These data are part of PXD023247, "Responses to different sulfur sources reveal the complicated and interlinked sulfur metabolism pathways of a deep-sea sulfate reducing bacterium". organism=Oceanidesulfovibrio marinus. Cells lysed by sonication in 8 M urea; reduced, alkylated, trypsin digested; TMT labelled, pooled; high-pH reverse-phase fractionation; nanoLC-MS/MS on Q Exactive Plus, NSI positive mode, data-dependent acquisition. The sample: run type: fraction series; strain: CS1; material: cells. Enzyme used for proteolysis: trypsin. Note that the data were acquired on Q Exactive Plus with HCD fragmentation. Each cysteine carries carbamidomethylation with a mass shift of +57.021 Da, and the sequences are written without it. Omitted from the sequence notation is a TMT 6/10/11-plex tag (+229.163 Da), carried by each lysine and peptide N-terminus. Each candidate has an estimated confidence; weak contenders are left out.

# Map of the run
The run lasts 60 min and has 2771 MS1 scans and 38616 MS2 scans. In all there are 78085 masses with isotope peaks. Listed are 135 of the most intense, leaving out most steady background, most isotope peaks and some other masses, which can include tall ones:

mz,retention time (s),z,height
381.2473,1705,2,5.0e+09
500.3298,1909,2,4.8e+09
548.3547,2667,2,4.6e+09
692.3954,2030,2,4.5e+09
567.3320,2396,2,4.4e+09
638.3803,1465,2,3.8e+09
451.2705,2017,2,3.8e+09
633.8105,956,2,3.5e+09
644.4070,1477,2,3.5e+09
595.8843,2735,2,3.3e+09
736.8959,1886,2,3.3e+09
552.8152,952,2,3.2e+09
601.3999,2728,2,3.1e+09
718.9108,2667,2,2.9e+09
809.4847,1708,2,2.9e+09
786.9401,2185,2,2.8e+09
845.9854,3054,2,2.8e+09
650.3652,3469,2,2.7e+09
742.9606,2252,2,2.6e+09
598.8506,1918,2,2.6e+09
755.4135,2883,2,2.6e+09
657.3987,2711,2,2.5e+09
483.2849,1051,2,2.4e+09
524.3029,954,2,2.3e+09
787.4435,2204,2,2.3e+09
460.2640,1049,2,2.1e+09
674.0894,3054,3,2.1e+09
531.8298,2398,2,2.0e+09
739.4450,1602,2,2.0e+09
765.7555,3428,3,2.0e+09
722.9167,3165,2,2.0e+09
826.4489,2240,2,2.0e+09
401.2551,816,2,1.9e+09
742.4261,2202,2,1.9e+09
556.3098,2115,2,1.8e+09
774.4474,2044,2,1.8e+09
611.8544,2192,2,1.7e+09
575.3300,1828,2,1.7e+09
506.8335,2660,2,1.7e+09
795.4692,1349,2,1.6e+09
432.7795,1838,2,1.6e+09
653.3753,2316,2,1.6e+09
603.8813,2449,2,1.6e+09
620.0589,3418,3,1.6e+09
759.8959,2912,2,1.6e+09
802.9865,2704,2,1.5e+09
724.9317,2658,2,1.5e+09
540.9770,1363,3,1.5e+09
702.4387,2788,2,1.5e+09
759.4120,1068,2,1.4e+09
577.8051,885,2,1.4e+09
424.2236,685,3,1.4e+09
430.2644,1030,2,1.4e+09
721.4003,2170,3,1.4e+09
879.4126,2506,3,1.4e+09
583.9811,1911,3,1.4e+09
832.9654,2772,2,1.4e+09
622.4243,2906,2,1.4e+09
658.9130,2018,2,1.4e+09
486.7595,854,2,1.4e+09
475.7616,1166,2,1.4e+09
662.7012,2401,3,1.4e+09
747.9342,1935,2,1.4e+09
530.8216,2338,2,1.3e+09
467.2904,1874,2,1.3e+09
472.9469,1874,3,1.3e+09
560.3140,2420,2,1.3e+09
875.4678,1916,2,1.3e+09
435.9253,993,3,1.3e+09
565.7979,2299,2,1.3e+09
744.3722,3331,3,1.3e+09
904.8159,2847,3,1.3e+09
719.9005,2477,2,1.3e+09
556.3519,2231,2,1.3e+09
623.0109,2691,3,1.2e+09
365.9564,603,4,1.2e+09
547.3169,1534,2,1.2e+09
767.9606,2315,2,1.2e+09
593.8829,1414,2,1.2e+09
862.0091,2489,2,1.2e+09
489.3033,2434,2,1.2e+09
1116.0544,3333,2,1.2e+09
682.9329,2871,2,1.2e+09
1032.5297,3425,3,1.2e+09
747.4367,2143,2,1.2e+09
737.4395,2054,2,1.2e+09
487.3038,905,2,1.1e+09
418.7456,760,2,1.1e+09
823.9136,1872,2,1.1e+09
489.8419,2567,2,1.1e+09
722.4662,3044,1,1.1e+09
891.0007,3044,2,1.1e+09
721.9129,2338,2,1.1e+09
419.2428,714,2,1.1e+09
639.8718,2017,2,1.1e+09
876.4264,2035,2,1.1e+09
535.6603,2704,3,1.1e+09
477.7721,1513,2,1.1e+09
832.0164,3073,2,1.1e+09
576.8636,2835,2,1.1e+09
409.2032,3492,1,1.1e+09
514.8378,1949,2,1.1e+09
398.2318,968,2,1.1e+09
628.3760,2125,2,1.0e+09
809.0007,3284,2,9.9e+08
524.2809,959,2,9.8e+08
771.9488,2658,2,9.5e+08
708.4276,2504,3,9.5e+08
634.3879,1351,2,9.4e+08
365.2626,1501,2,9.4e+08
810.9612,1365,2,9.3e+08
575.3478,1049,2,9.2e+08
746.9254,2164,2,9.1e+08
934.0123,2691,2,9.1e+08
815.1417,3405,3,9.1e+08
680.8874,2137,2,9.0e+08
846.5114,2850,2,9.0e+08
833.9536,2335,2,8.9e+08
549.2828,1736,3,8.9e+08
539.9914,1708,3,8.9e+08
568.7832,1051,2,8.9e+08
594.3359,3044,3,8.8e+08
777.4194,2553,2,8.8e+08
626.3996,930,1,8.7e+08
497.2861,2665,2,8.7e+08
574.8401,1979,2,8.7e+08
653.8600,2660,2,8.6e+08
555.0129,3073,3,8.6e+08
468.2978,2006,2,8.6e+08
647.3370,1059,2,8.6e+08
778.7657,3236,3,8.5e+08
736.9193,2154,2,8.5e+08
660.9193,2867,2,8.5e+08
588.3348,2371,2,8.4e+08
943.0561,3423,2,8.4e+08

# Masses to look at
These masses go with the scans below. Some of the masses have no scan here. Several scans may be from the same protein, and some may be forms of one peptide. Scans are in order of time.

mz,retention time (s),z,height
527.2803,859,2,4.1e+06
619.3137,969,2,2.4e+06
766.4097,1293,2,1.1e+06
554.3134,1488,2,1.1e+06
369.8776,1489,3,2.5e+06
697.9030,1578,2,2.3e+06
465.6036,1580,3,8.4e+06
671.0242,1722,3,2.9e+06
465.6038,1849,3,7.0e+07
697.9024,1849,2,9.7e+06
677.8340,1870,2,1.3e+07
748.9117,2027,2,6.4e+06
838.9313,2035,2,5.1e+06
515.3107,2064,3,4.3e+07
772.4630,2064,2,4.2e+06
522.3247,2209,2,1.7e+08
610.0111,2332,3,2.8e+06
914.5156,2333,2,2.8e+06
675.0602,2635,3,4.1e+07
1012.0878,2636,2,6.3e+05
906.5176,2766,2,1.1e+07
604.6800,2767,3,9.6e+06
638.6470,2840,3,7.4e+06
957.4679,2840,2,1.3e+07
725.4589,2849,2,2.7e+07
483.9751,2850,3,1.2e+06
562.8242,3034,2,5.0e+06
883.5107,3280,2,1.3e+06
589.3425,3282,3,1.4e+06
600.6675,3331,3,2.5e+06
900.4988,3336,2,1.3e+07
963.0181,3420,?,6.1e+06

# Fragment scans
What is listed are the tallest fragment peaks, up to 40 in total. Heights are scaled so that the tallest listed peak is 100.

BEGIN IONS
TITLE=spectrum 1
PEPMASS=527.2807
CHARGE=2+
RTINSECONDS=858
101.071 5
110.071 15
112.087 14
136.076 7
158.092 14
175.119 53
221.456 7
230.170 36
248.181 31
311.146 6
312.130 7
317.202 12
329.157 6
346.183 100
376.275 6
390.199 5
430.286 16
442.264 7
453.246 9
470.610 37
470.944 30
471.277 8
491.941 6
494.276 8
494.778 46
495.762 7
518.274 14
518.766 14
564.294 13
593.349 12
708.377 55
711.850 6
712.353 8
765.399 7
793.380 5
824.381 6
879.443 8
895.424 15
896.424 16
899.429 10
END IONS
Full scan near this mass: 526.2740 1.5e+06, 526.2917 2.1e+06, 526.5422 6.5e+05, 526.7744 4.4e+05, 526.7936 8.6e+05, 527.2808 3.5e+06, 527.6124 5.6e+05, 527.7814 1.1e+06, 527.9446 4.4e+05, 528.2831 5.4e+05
Fragment assignments:
112.087  imm R-NH3
136.076  imm Y
158.092  y1-NH3
175.119  y1
230.170  intact tag
317.202  b1
329.157  y3-NH3
346.183  y3
430.286  b2
518.274  precursor-H2O++
518.766  precursor-NH3++
593.349  b3
708.377  b4
765.399  b5
879.443  b6
ID: SLYDGNR - very strong
Source protein: Sigma-54-dependent Fis family transcriptional regulator (DQK91_21600, A0A6P1Z9N8)

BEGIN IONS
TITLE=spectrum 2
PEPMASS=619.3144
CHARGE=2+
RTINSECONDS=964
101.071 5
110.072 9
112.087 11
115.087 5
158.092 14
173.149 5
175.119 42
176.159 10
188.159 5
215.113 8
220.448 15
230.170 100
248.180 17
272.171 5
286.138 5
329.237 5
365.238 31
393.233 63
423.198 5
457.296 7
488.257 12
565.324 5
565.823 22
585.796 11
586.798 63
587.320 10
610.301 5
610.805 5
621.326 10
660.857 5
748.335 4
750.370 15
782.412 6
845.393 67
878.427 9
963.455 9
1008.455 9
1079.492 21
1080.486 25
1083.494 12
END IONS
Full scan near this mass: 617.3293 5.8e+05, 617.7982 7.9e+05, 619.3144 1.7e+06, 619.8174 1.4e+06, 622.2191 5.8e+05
Fragment assignments:
101.071  imm Q
112.087  imm R-NH3
158.092  y1-NH3
175.119  y1
215.113  y2-NH3
230.170  intact tag
365.238  a1
393.233  b1
423.198  y7++
488.257  y4
610.301  precursor-H2O++
610.805  precursor-NH3++
621.326  b3
748.335  y6
750.370  b4
845.393  y7
878.427  b5
ID: YPMEQQGR - very strong
Source protein: DMSO reductase (E8L03_07050, A0ABX6NGH7)

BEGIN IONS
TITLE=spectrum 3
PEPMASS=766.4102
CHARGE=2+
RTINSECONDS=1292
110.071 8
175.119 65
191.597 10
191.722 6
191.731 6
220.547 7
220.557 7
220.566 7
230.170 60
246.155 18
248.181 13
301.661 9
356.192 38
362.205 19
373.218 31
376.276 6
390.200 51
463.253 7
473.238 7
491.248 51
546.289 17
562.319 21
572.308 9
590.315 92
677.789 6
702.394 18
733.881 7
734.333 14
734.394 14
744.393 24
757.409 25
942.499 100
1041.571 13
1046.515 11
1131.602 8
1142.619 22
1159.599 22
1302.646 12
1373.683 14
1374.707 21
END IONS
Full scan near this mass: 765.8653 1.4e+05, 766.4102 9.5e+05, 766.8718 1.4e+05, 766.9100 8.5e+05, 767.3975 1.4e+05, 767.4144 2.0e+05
Fragment assignments:
175.119  y1
230.170  intact tag
356.192  y3-NH3
362.205  a1
373.218  y3
390.200  b1
463.253  a2
473.238  b2-H2O
491.248  b2
562.319  a3
572.308  b3-H2O
590.315  b3
744.393  b5
757.409  precursor-H2O++
942.499  y10
1041.571  y11
1046.515  b9
1131.602  a10
1142.619  y12
1159.599  b10
ID: CTVPGGSTGIPTR - very strong
Source protein: Ribokinase (E8L03_12840, A0ABX6NJA5)

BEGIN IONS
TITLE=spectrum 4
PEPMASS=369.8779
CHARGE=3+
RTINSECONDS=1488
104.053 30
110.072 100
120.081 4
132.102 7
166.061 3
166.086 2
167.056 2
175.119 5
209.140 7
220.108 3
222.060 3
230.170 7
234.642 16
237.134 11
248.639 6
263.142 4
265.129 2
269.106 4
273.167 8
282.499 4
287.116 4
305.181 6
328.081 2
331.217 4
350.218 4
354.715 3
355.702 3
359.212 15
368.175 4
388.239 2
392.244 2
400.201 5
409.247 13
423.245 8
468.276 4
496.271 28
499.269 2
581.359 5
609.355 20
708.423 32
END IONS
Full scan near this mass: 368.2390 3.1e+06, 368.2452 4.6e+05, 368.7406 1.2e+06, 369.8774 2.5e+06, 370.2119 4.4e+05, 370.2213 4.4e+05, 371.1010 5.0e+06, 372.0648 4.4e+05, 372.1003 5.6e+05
Fragment assignments:
104.053  imm M
110.072  imm H
132.102  y1
209.140  internal VH-CO
230.170  intact tag
237.134  internal VH
248.639  b2++
263.142  y2
269.106  internal HM
305.181  b3++
331.217  a1
350.218  internal HIV
354.715  b4++
359.212  b1
368.175  internal VHM
400.201  y3
423.245  b5++
468.276  a2
496.271  b2
499.269  y4
581.359  a3
609.355  b3
708.423  b4
ID: EHIVHML - very strong
Source protein: Sigma-54-dependent Fis family transcriptional regulator (DQK91_21600, A0A6P1Z9N8)

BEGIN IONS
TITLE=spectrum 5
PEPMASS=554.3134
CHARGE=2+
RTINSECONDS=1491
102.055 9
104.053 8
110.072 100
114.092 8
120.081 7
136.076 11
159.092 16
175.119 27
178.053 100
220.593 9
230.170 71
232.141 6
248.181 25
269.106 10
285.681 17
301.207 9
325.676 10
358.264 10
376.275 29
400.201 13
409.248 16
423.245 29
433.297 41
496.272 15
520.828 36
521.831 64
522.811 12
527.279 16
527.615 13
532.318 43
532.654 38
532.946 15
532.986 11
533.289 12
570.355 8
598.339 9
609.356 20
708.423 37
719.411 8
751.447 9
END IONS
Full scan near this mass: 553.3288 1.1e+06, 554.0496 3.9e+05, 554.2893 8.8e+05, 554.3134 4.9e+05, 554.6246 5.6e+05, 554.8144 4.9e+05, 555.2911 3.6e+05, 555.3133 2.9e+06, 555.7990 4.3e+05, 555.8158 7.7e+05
Same neutral mass and time as scan 4, whose b2, b3, b4, b5++ and y3 are here too. So it is probably the same peptide, although on its own this scan gives no match.
Fragment assignments: no assignments
ID: no reliable match

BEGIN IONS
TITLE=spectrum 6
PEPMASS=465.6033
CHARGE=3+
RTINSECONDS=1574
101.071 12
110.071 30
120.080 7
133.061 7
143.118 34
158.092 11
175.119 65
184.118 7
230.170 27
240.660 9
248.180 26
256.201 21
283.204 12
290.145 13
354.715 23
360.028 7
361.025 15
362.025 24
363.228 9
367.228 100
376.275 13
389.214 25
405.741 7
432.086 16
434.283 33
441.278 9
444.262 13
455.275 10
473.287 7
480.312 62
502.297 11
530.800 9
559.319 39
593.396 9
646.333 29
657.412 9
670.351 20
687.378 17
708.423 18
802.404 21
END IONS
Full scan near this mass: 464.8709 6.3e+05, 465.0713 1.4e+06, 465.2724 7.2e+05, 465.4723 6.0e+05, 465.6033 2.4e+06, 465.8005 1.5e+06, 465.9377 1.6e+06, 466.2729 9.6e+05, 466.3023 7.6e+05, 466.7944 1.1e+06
Fragment assignments:
101.071  imm Q
110.071  imm H
158.092  y1-NH3
175.119  y1
184.118  b1++
230.170  intact tag
240.660  b2++
290.145  y2
354.715  b4++
367.228  b1
389.214  y3
480.312  b2
502.297  y4
559.319  y5
593.396  b3
670.351  y6-NH3
687.378  y6
708.423  b4
802.404  y7
ID: HILDQGLVDR - very strong
Source protein: DMSO reductase (E8L03_07050, A0ABX6NGH7)

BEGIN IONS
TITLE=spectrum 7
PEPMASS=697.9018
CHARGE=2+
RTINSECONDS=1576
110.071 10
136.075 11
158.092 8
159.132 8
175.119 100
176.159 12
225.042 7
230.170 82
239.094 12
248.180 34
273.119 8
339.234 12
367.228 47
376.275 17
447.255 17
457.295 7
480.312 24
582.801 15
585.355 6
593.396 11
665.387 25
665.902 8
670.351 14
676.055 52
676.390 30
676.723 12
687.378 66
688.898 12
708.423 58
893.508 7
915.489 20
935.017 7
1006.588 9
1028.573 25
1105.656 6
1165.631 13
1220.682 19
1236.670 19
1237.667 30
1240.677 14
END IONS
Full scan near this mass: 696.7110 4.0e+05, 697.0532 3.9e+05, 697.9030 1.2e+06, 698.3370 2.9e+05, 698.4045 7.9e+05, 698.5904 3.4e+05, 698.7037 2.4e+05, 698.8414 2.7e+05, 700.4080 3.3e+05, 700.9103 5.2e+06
Same neutral mass as scan 6, in a different charge state and at about the same time. The peaks in common include scan 6's b1, b2, b3, b4, y1 and y6.
Fragment assignments:
110.071  imm H
158.092  y1-NH3
175.119  y1
230.170  intact tag
273.119  y2-NH3
339.234  a1
367.228  b1
447.255  b6++
480.312  b2
593.396  b3
670.351  y6-NH3
687.378  y6
688.898  precursor-H2O++
708.423  b4
893.508  b6
915.489  y8
1006.588  b7
1028.573  y9
1105.656  b8
1220.682  b9
ID: HILDQGLVDR - very strong
Source protein: DMSO reductase (E8L03_07050, A0ABX6NGH7)

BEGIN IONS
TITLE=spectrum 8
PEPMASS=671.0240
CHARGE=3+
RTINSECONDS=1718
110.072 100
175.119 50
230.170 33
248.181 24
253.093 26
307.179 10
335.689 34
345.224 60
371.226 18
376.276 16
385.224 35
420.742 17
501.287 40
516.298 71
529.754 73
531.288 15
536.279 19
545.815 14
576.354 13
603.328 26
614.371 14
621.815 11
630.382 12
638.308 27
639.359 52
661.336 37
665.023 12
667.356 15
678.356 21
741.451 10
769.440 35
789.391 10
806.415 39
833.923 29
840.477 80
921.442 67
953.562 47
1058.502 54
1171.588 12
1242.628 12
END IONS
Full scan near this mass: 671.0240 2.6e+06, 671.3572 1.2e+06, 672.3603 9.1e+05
Fragment assignments:
110.072  imm H
175.119  y1
230.170  intact tag
253.093  internal HD
345.224  y3
516.298  b3
529.754  y9++
531.288  y5
545.815  b9++
603.328  b10++
621.815  y11++
661.336  y6-NH3
665.023  precursor-H2O+++
667.356  b11++
678.356  y6
769.440  b6
789.391  y7-NH3
806.415  y7
833.923  b14++
840.477  b7
921.442  y8
953.562  b8
1058.502  y9
1171.588  y10
1242.628  y11
ID: TGQPGVAIHDQFADVAR - very strong
Source protein: DMSO reductase (E8L03_07050, A0ABX6NGH7)

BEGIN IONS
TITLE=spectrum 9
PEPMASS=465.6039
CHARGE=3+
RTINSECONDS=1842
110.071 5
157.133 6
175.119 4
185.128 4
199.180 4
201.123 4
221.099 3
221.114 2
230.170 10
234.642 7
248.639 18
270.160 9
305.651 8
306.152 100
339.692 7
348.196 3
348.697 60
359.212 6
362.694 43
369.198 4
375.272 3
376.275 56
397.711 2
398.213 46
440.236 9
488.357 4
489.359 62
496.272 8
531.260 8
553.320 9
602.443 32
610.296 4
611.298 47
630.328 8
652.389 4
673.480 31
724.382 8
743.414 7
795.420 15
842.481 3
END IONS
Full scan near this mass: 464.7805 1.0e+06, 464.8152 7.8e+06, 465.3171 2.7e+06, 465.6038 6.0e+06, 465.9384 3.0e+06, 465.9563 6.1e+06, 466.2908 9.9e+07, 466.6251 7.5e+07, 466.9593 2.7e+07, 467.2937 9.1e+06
Fragment assignments:
110.071  imm H
175.119  y1
230.170  intact tag
369.198  y3
440.236  y4
531.260  b3
553.320  y5
630.328  b4
652.389  y6
743.414  b5
842.481  b6
ID: ADDVLVIAGHR - strong
Source protein: Acetate--CoA ligase (acs, A0ABX6NGL9)

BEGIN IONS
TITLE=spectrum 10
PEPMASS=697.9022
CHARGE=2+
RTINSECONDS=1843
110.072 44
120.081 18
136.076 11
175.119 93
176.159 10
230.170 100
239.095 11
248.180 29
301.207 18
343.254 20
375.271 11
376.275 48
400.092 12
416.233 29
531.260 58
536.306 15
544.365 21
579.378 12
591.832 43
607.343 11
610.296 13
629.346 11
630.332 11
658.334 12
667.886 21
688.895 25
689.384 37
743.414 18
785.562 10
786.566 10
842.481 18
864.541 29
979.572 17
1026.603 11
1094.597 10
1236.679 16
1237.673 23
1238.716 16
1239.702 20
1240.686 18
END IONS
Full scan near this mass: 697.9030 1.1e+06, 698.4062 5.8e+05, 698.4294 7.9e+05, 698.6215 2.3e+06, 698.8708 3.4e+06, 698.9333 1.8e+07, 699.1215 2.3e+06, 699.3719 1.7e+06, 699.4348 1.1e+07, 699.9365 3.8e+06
The same neutral mass as scan 9, at another charge and at about the same time. The peaks in common include scan 9's b3, b4, b5, b6 and y1.
Fragment assignments:
110.072  imm H
175.119  y1
230.170  intact tag
301.207  b1
416.233  b2
531.260  b3
630.332  b4
688.895  precursor-H2O++
689.384  precursor-NH3++
743.414  b5
842.481  b6
864.541  y8
979.572  y9
1026.603  b8
1094.597  y10
ID: ADDVLVIAGHR - very strong
Source protein: Acetate--CoA ligase (acs, A0ABX6NGL9)

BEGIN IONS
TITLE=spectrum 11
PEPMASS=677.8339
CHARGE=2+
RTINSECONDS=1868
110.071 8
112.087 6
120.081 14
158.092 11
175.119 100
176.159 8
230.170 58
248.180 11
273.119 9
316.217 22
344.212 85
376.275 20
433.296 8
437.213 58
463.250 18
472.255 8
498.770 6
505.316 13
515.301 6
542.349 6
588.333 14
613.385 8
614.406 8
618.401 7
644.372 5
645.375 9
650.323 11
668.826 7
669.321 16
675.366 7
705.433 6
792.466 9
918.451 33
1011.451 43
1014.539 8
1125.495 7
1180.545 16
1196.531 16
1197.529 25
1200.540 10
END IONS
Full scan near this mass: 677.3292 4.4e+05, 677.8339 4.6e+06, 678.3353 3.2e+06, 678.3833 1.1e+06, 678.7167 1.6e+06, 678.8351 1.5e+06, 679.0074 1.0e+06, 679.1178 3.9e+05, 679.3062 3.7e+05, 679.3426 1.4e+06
Fragment assignments:
112.087  imm R-NH3
120.081  imm F
158.092  y1-NH3
175.119  y1
230.170  intact tag
273.119  y2-NH3
316.217  a1
344.212  b1
437.213  y3
588.333  b3
668.826  precursor-H2O++
669.321  precursor-NH3++
675.366  b4
918.451  b6
1011.451  y8
1180.545  b8
ID: NPFSQDFDR - very strong
Source protein: DMSO reductase (E8L03_07050, A0ABX6NGH7)

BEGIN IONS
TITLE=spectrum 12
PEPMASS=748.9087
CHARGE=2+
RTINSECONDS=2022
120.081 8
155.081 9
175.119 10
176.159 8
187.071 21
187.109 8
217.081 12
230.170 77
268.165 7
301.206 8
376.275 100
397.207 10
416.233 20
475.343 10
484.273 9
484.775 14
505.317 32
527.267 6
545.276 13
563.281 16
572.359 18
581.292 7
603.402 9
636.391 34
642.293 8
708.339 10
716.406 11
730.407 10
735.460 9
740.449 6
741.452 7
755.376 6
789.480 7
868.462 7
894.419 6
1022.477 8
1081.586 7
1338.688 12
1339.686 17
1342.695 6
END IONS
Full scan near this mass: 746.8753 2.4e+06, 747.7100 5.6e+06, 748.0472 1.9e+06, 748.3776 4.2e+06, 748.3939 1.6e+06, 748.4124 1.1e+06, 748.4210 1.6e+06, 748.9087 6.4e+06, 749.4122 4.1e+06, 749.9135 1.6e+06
Fragment assignments:
230.170  intact tag
301.206  b1
376.275  y1
416.233  b2
475.343  y2
527.267  b3-H2O
545.276  b3
603.402  y3
708.339  b4
789.480  y4
894.419  b5
1022.477  b6
1081.586  y6
ID: ADEYWQVK - very strong
Source protein: DMSO reductase (E8L03_07050, A0ABX6NGH7)

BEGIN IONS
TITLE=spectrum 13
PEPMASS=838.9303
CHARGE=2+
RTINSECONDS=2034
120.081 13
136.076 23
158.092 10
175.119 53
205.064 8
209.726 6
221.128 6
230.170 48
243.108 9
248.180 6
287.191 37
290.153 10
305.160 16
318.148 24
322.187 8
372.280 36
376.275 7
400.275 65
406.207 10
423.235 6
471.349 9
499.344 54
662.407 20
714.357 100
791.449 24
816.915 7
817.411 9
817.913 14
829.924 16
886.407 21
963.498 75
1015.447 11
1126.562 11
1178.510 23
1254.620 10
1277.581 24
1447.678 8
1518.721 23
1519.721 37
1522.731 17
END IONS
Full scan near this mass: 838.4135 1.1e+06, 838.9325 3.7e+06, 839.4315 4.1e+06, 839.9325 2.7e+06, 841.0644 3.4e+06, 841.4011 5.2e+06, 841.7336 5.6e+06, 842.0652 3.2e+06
Fragment assignments:
120.081  imm F
136.076  imm Y
158.092  y1-NH3
175.119  y1
230.170  intact tag
287.191  b1
305.160  y2-NH3
322.187  y2
372.280  a2
400.275  b2
406.207  y3-NH3
423.235  y3
471.349  a3
499.344  b3
662.407  b4
714.357  y5
791.449  b5
829.924  precursor-H2O++
886.407  y7
963.498  b7
1015.447  y8
1126.562  b8
1178.510  y9
1254.620  b9
1277.581  y10
ID: GIVYEGDYQTFR - very strong
Source protein: DMSO reductase (E8L03_07050, A0ABX6NGH7)

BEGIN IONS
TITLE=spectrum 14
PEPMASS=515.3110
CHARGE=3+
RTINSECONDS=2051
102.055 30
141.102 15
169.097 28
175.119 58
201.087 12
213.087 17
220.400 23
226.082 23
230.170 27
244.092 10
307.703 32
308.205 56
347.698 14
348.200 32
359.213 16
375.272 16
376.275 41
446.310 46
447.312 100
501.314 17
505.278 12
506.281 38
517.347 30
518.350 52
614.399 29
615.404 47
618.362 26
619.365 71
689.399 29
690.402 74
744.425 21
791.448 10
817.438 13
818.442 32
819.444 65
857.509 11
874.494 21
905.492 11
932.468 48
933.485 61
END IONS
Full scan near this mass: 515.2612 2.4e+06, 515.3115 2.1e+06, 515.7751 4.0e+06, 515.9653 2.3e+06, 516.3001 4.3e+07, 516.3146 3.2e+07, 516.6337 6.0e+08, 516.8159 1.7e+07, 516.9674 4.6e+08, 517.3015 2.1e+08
Fragment assignments:
102.055  imm E
175.119  y1
230.170  intact tag
307.703  b3-H2O++
614.399  b3-H2O
ID: VFRPLPETLSR - weak
Source protein: Acetate--CoA ligase (acs, A0ABX6NGL9), if the peptide is right

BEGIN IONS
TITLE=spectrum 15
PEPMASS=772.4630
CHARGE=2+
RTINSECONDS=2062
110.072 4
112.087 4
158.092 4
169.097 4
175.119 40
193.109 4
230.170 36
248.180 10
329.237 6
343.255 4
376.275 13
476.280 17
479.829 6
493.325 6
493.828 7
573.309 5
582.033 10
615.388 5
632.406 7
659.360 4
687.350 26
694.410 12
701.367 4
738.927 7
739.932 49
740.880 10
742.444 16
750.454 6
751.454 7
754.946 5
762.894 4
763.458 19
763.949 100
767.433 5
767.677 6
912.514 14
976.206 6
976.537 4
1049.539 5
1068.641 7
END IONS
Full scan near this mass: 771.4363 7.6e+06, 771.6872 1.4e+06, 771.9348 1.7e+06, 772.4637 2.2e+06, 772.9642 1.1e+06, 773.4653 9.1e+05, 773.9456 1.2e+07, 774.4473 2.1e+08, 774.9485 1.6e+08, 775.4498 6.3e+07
Fragment assignments:
112.087  imm R-NH3
158.092  y1-NH3
175.119  y1
230.170  intact tag
329.237  b1
476.280  y4
615.388  b3-NH3
632.406  b3
763.458  precursor-H2O++
763.949  precursor-NH3++
912.514  y8
1068.641  b7
ID: VFRPLPETLSR - weak
Source protein: Acetate--CoA ligase (acs, A0ABX6NGL9), if the peptide is right

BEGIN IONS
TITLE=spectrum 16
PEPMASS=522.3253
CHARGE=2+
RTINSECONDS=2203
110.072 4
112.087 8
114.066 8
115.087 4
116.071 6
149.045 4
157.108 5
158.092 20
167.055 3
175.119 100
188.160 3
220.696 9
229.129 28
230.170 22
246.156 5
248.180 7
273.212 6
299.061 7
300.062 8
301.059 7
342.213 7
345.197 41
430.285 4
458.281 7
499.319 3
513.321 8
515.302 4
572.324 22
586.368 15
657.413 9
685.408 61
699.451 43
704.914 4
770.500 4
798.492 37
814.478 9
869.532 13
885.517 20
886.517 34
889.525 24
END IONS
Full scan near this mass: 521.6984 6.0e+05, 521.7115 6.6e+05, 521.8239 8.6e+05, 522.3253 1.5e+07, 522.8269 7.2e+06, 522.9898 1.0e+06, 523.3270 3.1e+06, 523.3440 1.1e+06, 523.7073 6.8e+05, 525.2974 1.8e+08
Fragment assignments:
112.087  imm R-NH3
157.108  y1-H2O
158.092  y1-NH3
175.119  y1
229.129  y2-NH3
230.170  intact tag
246.156  y2
342.213  y3-NH3
345.197  b1
430.285  a2
458.281  b2
513.321  precursor-H2O++
515.302  b3
572.324  b4
586.368  y6
657.413  a5
685.408  b5
699.451  y7
770.500  a6
798.492  b6
869.532  b7
ID: DLGGLLAR - very strong
Source protein: Adenine phosphoribosyltransferase (DQK91_09160, A0A6P1ZHH6)

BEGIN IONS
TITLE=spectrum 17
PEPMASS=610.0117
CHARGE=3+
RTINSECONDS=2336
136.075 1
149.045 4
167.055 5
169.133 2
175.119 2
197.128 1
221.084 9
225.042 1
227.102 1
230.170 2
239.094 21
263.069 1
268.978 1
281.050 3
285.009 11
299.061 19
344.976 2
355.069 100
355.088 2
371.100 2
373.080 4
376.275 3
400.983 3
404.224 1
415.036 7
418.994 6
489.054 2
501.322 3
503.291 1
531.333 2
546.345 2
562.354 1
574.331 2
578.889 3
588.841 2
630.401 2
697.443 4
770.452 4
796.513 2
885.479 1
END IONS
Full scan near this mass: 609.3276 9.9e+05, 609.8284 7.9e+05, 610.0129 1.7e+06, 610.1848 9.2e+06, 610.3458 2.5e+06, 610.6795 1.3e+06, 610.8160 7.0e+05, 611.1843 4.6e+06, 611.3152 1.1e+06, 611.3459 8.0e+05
Fragment assignments:
175.119  y1
230.170  intact tag
404.224  y4
501.322  b3
503.291  y5
574.331  y6
697.443  b5
770.452  y8
796.513  b6
885.479  y9
ID: LGTPVVM(ox)DPVAVGATR - strong
Source protein: Hydroxyethylthiazole kinase (thiM, A0ABX6NDC2)

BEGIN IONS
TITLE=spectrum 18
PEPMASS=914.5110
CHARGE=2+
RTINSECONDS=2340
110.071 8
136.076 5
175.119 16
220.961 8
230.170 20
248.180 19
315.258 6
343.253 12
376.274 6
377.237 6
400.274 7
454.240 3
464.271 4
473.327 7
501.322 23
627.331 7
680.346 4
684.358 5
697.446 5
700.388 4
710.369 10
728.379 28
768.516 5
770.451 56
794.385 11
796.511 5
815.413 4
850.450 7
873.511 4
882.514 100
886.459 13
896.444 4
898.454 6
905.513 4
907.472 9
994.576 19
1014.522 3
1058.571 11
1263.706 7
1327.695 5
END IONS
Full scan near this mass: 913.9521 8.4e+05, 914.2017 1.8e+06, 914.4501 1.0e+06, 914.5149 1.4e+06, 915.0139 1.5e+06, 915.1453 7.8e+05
Same neutral mass as scan 17, in a different charge state and at about the same time. Recurring here: scan 17's b3, b5, b6, y1 and y8.
Fragment assignments:
175.119  y1
230.170  intact tag
315.258  a1
343.253  b1
400.274  b2
473.327  a3
501.322  b3
697.446  b5
768.516  a6
770.451  y8
796.511  b6
882.514  precursor-CH4SO++
905.513  precursor-H2O++
994.576  b8-CH4SO
1058.571  b8
1263.706  y13-CH4SO
1327.695  y13
ID: LGTPVVM(ox)DPVAVGATR - strong
Source protein: Hydroxyethylthiazole kinase (thiM, A0ABX6NDC2)

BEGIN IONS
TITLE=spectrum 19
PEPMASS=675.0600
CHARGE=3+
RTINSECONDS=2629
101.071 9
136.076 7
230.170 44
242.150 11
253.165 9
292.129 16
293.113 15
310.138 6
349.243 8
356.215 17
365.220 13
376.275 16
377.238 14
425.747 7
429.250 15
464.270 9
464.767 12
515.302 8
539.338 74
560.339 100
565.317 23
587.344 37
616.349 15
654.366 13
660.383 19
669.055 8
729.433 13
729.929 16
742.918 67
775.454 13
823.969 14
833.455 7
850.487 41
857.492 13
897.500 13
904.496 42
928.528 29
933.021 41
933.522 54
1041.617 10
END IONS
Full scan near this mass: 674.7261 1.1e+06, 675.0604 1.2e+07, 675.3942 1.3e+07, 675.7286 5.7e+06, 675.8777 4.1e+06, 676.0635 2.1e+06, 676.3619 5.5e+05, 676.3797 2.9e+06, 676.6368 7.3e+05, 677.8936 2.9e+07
Fragment assignments:
136.076  imm Y
230.170  intact tag
349.243  a1
356.215  internal LEL
376.275  y1
377.238  b1
425.747  y5++
464.270  b2
539.338  y2
560.339  y7++
565.317  b3
587.344  b8++
616.349  y8-NH3++
654.366  y3
669.055  precursor-H2O+++
729.929  y10++
742.918  b11++
775.454  b5
823.969  y12++
833.455  y5-NH3
850.487  y5
904.496  b6
ID: FSTPLELRPVDYK - very strong
Source protein: ATP-grasp domain-containing protein (E8L03_03710, A0ABX6NLV3)

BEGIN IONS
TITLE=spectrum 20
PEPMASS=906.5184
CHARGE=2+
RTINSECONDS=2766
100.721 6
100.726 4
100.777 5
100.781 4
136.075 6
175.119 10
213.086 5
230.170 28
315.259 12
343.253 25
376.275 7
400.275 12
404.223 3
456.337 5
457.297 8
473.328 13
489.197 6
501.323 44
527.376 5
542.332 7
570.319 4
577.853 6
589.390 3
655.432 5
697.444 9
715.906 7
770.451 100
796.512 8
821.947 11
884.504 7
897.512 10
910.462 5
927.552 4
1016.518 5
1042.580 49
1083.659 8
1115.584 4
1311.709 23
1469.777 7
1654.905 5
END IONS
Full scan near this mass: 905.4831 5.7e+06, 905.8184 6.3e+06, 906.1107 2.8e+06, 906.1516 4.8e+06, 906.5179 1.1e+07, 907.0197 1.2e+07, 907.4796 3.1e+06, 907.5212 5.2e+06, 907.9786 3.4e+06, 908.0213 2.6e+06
Compared with scan 18, the neutral mass is about 15.99 Da lighter. The peaks in common include scan 18's b1, b2, b3, b5, b6, y1 and y8. Shifted by that mass: that scan's b8 to 1042.580, y13 to 1311.709.
Fragment assignments:
175.119  y1
213.086  internal DP
230.170  intact tag
315.259  a1
343.253  b1
400.275  b2
404.223  y4
473.328  a3
501.323  b3
697.444  b5
770.451  y8
796.512  b6
897.512  precursor-H2O++
927.552  b7
1016.518  y10
1042.580  b8
1115.584  y11
1311.709  y13
1469.777  y15
ID: LGTPVVMDPVAVGATR - very strong
Source protein: Hydroxyethylthiazole kinase (thiM, A0ABX6NDC2)

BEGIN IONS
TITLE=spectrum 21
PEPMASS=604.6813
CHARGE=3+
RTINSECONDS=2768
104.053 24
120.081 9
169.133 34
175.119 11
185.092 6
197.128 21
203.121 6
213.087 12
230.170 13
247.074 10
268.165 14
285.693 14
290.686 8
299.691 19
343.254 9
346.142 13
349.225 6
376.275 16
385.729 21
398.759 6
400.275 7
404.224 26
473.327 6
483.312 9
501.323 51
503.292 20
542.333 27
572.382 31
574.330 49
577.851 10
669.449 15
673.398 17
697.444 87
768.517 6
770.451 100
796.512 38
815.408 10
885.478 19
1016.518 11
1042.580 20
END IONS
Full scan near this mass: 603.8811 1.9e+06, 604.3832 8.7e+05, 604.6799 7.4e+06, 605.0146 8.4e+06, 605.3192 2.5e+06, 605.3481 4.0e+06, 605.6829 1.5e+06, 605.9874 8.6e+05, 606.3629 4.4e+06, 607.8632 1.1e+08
The same neutral mass as scan 20, at another charge and at about the same time. The peaks in common include that scan's b3, b5, b6, b8, y1, y4, y8 and y10.
Fragment assignments:
104.053  imm M
169.133  internal PV-CO
175.119  y1
185.092  internal DP-CO
197.128  internal PV
213.087  internal DP
230.170  intact tag
247.074  internal MD
268.165  internal PVA
343.254  b1
346.142  internal VMD
385.729  y8++
400.275  b2
404.224  y4
473.327  a3
483.312  b3-H2O
501.323  b3
503.292  y5
574.330  y6
669.449  a5
673.398  y7
697.444  b5
768.517  a6
770.451  y8
796.512  b6
885.478  y9
1016.518  y10
1042.580  b8
ID: LGTPVVMDPVAVGATR - very strong
Source protein: Hydroxyethylthiazole kinase (thiM, A0ABX6NDC2)

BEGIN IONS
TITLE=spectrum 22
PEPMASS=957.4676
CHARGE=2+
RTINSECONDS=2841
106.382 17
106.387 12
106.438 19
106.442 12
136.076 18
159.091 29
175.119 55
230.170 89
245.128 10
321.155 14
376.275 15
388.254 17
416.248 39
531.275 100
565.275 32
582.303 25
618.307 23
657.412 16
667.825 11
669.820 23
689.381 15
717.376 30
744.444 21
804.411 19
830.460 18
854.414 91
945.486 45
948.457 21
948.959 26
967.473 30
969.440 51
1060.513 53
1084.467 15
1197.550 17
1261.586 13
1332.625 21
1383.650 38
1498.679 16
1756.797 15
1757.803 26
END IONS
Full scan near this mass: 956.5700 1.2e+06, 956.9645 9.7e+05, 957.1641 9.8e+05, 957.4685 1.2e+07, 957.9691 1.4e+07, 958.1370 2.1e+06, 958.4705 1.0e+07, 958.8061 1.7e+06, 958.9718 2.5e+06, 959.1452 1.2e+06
Fragment assignments:
136.076  imm Y
159.091  imm W
175.119  y1
230.170  intact tag
245.128  internal PF
321.155  y2-NH3
388.254  a1
416.248  b1
531.275  b2
565.275  y4-NH3
582.303  y4
618.307  b3
689.381  a4
717.376  b4
830.460  b5
854.414  y7
945.486  b6
948.457  precursor-H2O++
948.959  precursor-NH3++
969.440  y8
1060.513  b7
1084.467  y9
1197.550  y10
1261.586  b9
1332.625  b10
1383.650  y12
1498.679  y13
ID: WDSVLDDSNAPFYR - very strong
Source protein: Acetate--CoA ligase (acs, A0ABX6NGL9)

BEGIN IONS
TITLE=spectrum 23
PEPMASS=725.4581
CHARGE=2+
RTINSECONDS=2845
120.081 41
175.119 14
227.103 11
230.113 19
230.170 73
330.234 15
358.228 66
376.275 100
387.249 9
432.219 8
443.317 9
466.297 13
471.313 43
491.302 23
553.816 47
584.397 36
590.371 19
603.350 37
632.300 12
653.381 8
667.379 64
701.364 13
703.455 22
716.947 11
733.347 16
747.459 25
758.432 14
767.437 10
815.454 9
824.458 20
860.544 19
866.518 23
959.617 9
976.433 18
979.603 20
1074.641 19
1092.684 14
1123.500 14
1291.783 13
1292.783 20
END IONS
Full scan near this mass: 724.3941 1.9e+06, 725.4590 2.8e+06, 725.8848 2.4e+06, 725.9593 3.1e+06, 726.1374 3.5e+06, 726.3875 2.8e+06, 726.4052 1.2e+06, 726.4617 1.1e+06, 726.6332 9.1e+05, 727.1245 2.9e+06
Fragment assignments:
230.170  intact tag
330.234  a1
358.228  b1
376.275  y1
443.317  a2
471.313  b2
491.302  y2
584.397  b3
590.371  y3
703.455  y4
716.947  precursor-NH3++
747.459  b4
860.544  b5
866.518  y5
959.617  b6
979.603  y6
1074.641  b7
1092.684  y7
ID: QILYLVDK - very strong
Source protein: Sigma-54-dependent Fis family transcriptional regulator (DQK91_21600, A0A6P1Z9N8)

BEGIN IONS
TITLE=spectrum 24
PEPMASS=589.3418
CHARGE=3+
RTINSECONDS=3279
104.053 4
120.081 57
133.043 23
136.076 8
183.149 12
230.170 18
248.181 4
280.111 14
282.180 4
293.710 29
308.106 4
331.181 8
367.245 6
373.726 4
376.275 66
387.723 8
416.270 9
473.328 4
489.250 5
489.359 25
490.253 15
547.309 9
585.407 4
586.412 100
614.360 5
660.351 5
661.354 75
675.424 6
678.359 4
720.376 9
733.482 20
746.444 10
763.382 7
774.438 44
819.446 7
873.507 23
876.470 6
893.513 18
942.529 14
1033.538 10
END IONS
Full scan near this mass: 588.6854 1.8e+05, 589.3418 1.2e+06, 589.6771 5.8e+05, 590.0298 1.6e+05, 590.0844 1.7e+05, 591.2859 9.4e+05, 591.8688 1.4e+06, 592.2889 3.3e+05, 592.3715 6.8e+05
Fragment assignments:
104.053  imm M
120.081  imm F
133.043  imm C(cam)
230.170  intact tag
280.111  internal CF-CO
293.710  y3++
308.106  internal CF
367.245  y4++
376.275  y1
416.270  b2
489.359  y2
547.309  b3
586.412  y3
661.354  b4
733.482  y4
746.444  a5
774.438  b5
873.507  b6
893.513  y5
1033.538  b7
ID: SVMNIVCFPIK - very strong
Source protein: Selenide, water dikinase (selD, A0A6P1ZGE6)

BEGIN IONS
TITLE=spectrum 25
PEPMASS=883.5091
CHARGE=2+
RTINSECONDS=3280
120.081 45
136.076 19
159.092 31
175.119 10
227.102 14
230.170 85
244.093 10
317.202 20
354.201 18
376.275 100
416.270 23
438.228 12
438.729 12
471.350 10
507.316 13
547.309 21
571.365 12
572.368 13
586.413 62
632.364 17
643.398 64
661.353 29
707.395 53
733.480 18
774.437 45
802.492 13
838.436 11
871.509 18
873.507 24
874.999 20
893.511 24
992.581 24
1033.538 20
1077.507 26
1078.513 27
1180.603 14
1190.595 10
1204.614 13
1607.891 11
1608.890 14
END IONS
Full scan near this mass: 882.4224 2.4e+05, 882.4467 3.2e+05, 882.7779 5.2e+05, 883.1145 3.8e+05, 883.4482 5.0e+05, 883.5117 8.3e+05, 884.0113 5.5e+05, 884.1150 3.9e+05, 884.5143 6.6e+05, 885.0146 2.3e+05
Same neutral mass as scan 24, at another charge and at about the same time. The peaks in common include scan 24's b4, b5, b6, b7, y1, y3, y4 and y5.
Fragment assignments:
120.081  imm F
230.170  intact tag
317.202  b1
376.275  y1
416.270  b2
471.350  y2-H2O
547.309  b3
586.413  y3
661.353  b4
733.480  y4
774.437  b5
873.507  b6
874.999  precursor-NH3++
893.511  y5
992.581  y6
1033.538  b7
1180.603  b8
ID: SVMNIVCFPIK - very strong
Source protein: Selenide, water dikinase (selD, A0A6P1ZGE6)

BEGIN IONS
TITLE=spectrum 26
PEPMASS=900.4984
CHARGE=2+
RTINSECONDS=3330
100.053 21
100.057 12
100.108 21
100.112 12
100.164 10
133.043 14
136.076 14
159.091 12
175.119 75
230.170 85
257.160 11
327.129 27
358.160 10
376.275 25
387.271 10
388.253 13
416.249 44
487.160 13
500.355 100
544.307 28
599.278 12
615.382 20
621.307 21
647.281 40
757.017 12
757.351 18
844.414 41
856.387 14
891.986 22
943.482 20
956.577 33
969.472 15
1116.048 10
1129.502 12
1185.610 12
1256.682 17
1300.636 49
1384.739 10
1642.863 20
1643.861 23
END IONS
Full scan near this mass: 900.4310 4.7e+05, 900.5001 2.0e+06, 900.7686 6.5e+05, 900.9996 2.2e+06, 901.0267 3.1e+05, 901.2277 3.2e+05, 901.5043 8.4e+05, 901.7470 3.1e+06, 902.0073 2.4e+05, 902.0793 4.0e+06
Fragment assignments:
159.091  imm W
175.119  y1
230.170  intact tag
257.160  y2-NH3
358.160  internal LED
387.271  y3
388.253  a1
416.249  b1
500.355  y4
544.307  b2
615.382  y5
844.414  b5
891.986  precursor-NH3++
943.482  b6
956.577  y8
1185.610  b8
1256.682  y11
1300.636  b9
1384.739  y12
ID: WQGQDVLEDILVR - very strong
Source protein: Selenide, water dikinase (selD, A0A6P1ZGE6)

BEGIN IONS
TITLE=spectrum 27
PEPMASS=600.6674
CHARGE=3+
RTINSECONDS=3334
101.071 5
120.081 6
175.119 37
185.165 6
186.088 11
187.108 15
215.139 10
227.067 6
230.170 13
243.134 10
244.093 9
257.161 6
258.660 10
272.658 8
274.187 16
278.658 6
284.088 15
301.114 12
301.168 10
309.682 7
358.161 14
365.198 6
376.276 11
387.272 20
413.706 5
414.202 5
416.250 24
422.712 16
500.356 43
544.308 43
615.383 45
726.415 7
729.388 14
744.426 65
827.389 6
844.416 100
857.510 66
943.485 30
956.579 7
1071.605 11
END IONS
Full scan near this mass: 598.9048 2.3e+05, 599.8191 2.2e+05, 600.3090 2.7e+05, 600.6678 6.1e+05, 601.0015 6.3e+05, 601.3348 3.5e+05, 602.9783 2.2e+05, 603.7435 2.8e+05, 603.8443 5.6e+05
Same neutral mass as scan 26, in a different charge state and at about the same time. The peaks in common include scan 26's b2, b5, b6, y1, y3, y4, y5 and y8.
Fragment assignments:
101.071  imm Q
175.119  y1
186.088  internal QG
215.139  internal LE-CO
230.170  intact tag
243.134  internal LE
244.093  internal QD
257.161  y2-NH3
274.187  y2
301.114  internal GQD
358.161  internal LED
387.272  y3
416.250  b1
500.356  y4
544.308  b2
615.383  y5
726.415  y6-H2O
729.388  b4
744.426  y6
827.389  b5-NH3
844.416  b5
857.510  y7
943.485  b6
956.579  y8
1071.605  y9
ID: WQGQDVLEDILVR - very strong
Source protein: Selenide, water dikinase (selD, A0A6P1ZGE6)

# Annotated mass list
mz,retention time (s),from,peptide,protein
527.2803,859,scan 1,SLYDGNR,Sigma-54-dependent Fis family transcriptional regulator (A0A6P1Z9N8)
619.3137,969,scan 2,YPMEQQGR,DMSO reductase (A0ABX6NGH7)
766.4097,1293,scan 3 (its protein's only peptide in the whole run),CTVPGGSTGIPTR,Ribokinase (A0ABX6NJA5) (rests on one peptide)
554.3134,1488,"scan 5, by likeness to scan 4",EHIVHML,Sigma-54-dependent Fis family transcriptional regulator (A0A6P1Z9N8)
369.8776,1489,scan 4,EHIVHML,Sigma-54-dependent Fis family transcriptional regulator (A0A6P1Z9N8)
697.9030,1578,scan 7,HILDQGLVDR,DMSO reductase (A0ABX6NGH7)
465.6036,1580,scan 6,HILDQGLVDR,DMSO reductase (A0ABX6NGH7)
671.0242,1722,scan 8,TGQPGVAIHDQFADVAR,DMSO reductase (A0ABX6NGH7)
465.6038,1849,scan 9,ADDVLVIAGHR,acs
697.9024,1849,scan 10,ADDVLVIAGHR,acs
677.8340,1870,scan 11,NPFSQDFDR,DMSO reductase (A0ABX6NGH7)
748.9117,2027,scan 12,ADEYWQVK,DMSO reductase (A0ABX6NGH7)
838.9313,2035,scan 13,GIVYEGDYQTFR,DMSO reductase (A0ABX6NGH7)
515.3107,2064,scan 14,VFRPLPETLSR (only a guess),"acs, if the peptide is right"
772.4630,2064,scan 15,VFRPLPETLSR (uncertain),"acs, if the peptide is right"
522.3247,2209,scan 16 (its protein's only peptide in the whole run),DLGGLLAR,Adenine phosphoribosyltransferase (A0A6P1ZHH6) (rests on one peptide)
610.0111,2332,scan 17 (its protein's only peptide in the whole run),LGTPVVM(ox)DPVAVGATR,thiM (rests on one peptide)
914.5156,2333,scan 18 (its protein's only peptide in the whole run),LGTPVVM(ox)DPVAVGATR,thiM (rests on one peptide)
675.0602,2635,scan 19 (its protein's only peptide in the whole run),FSTPLELRPVDYK,ATP-grasp domain-containing protein (A0ABX6NLV3) (rests on one peptide)
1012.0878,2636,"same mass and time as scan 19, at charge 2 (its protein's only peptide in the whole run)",FSTPLELRPVDYK,ATP-grasp domain-containing protein (A0ABX6NLV3) (rests on one peptide)
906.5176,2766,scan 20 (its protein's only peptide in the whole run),LGTPVVMDPVAVGATR,thiM (rests on one peptide)
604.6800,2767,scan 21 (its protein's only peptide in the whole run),LGTPVVMDPVAVGATR,thiM (rests on one peptide)
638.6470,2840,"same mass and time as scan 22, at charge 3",WDSVLDDSNAPFYR,acs
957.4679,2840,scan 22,WDSVLDDSNAPFYR,acs
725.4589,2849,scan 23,QILYLVDK,Sigma-54-dependent Fis family transcriptional regulator (A0A6P1Z9N8)
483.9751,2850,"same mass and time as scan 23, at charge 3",QILYLVDK,Sigma-54-dependent Fis family transcriptional regulator (A0A6P1Z9N8)
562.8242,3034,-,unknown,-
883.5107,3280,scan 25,SVMNIVCFPIK,selD
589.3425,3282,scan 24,SVMNIVCFPIK,selD
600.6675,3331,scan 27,WQGQDVLEDILVR,selD
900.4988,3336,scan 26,WQGQDVLEDILVR,selD
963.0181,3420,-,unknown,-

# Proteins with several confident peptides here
- Scans 1, 4 and 23: 3 peptides of Sigma-54-dependent Fis family transcriptional regulator (DQK91_21600, A0A6P1Z9N8). These scans cover residues 154-161 and 413-426 of its 449 residues.
- Scans 2, 6, 7, 8, 11, 12 and 13: 6 peptides of DMSO reductase (E8L03_07050, A0ABX6NGH7). These scans cover residues 48-59, 116-123, 262-269, 283-292, 458-466 and 741-757 of its 758 residues.
- Scans 9, 10 and 22: 2 peptides of Acetate--CoA ligase (acs, A0ABX6NGL9). These scans cover residues 80-93 and 540-550 of its 656 residues. Scans 14 and 15 may belong here too.
- Scans 24, 25, 26 and 27: 2 peptides of Selenide, water dikinase (selD, A0A6P1ZGE6). These scans cover residues 101-111 and 193-205 of its 357 residues.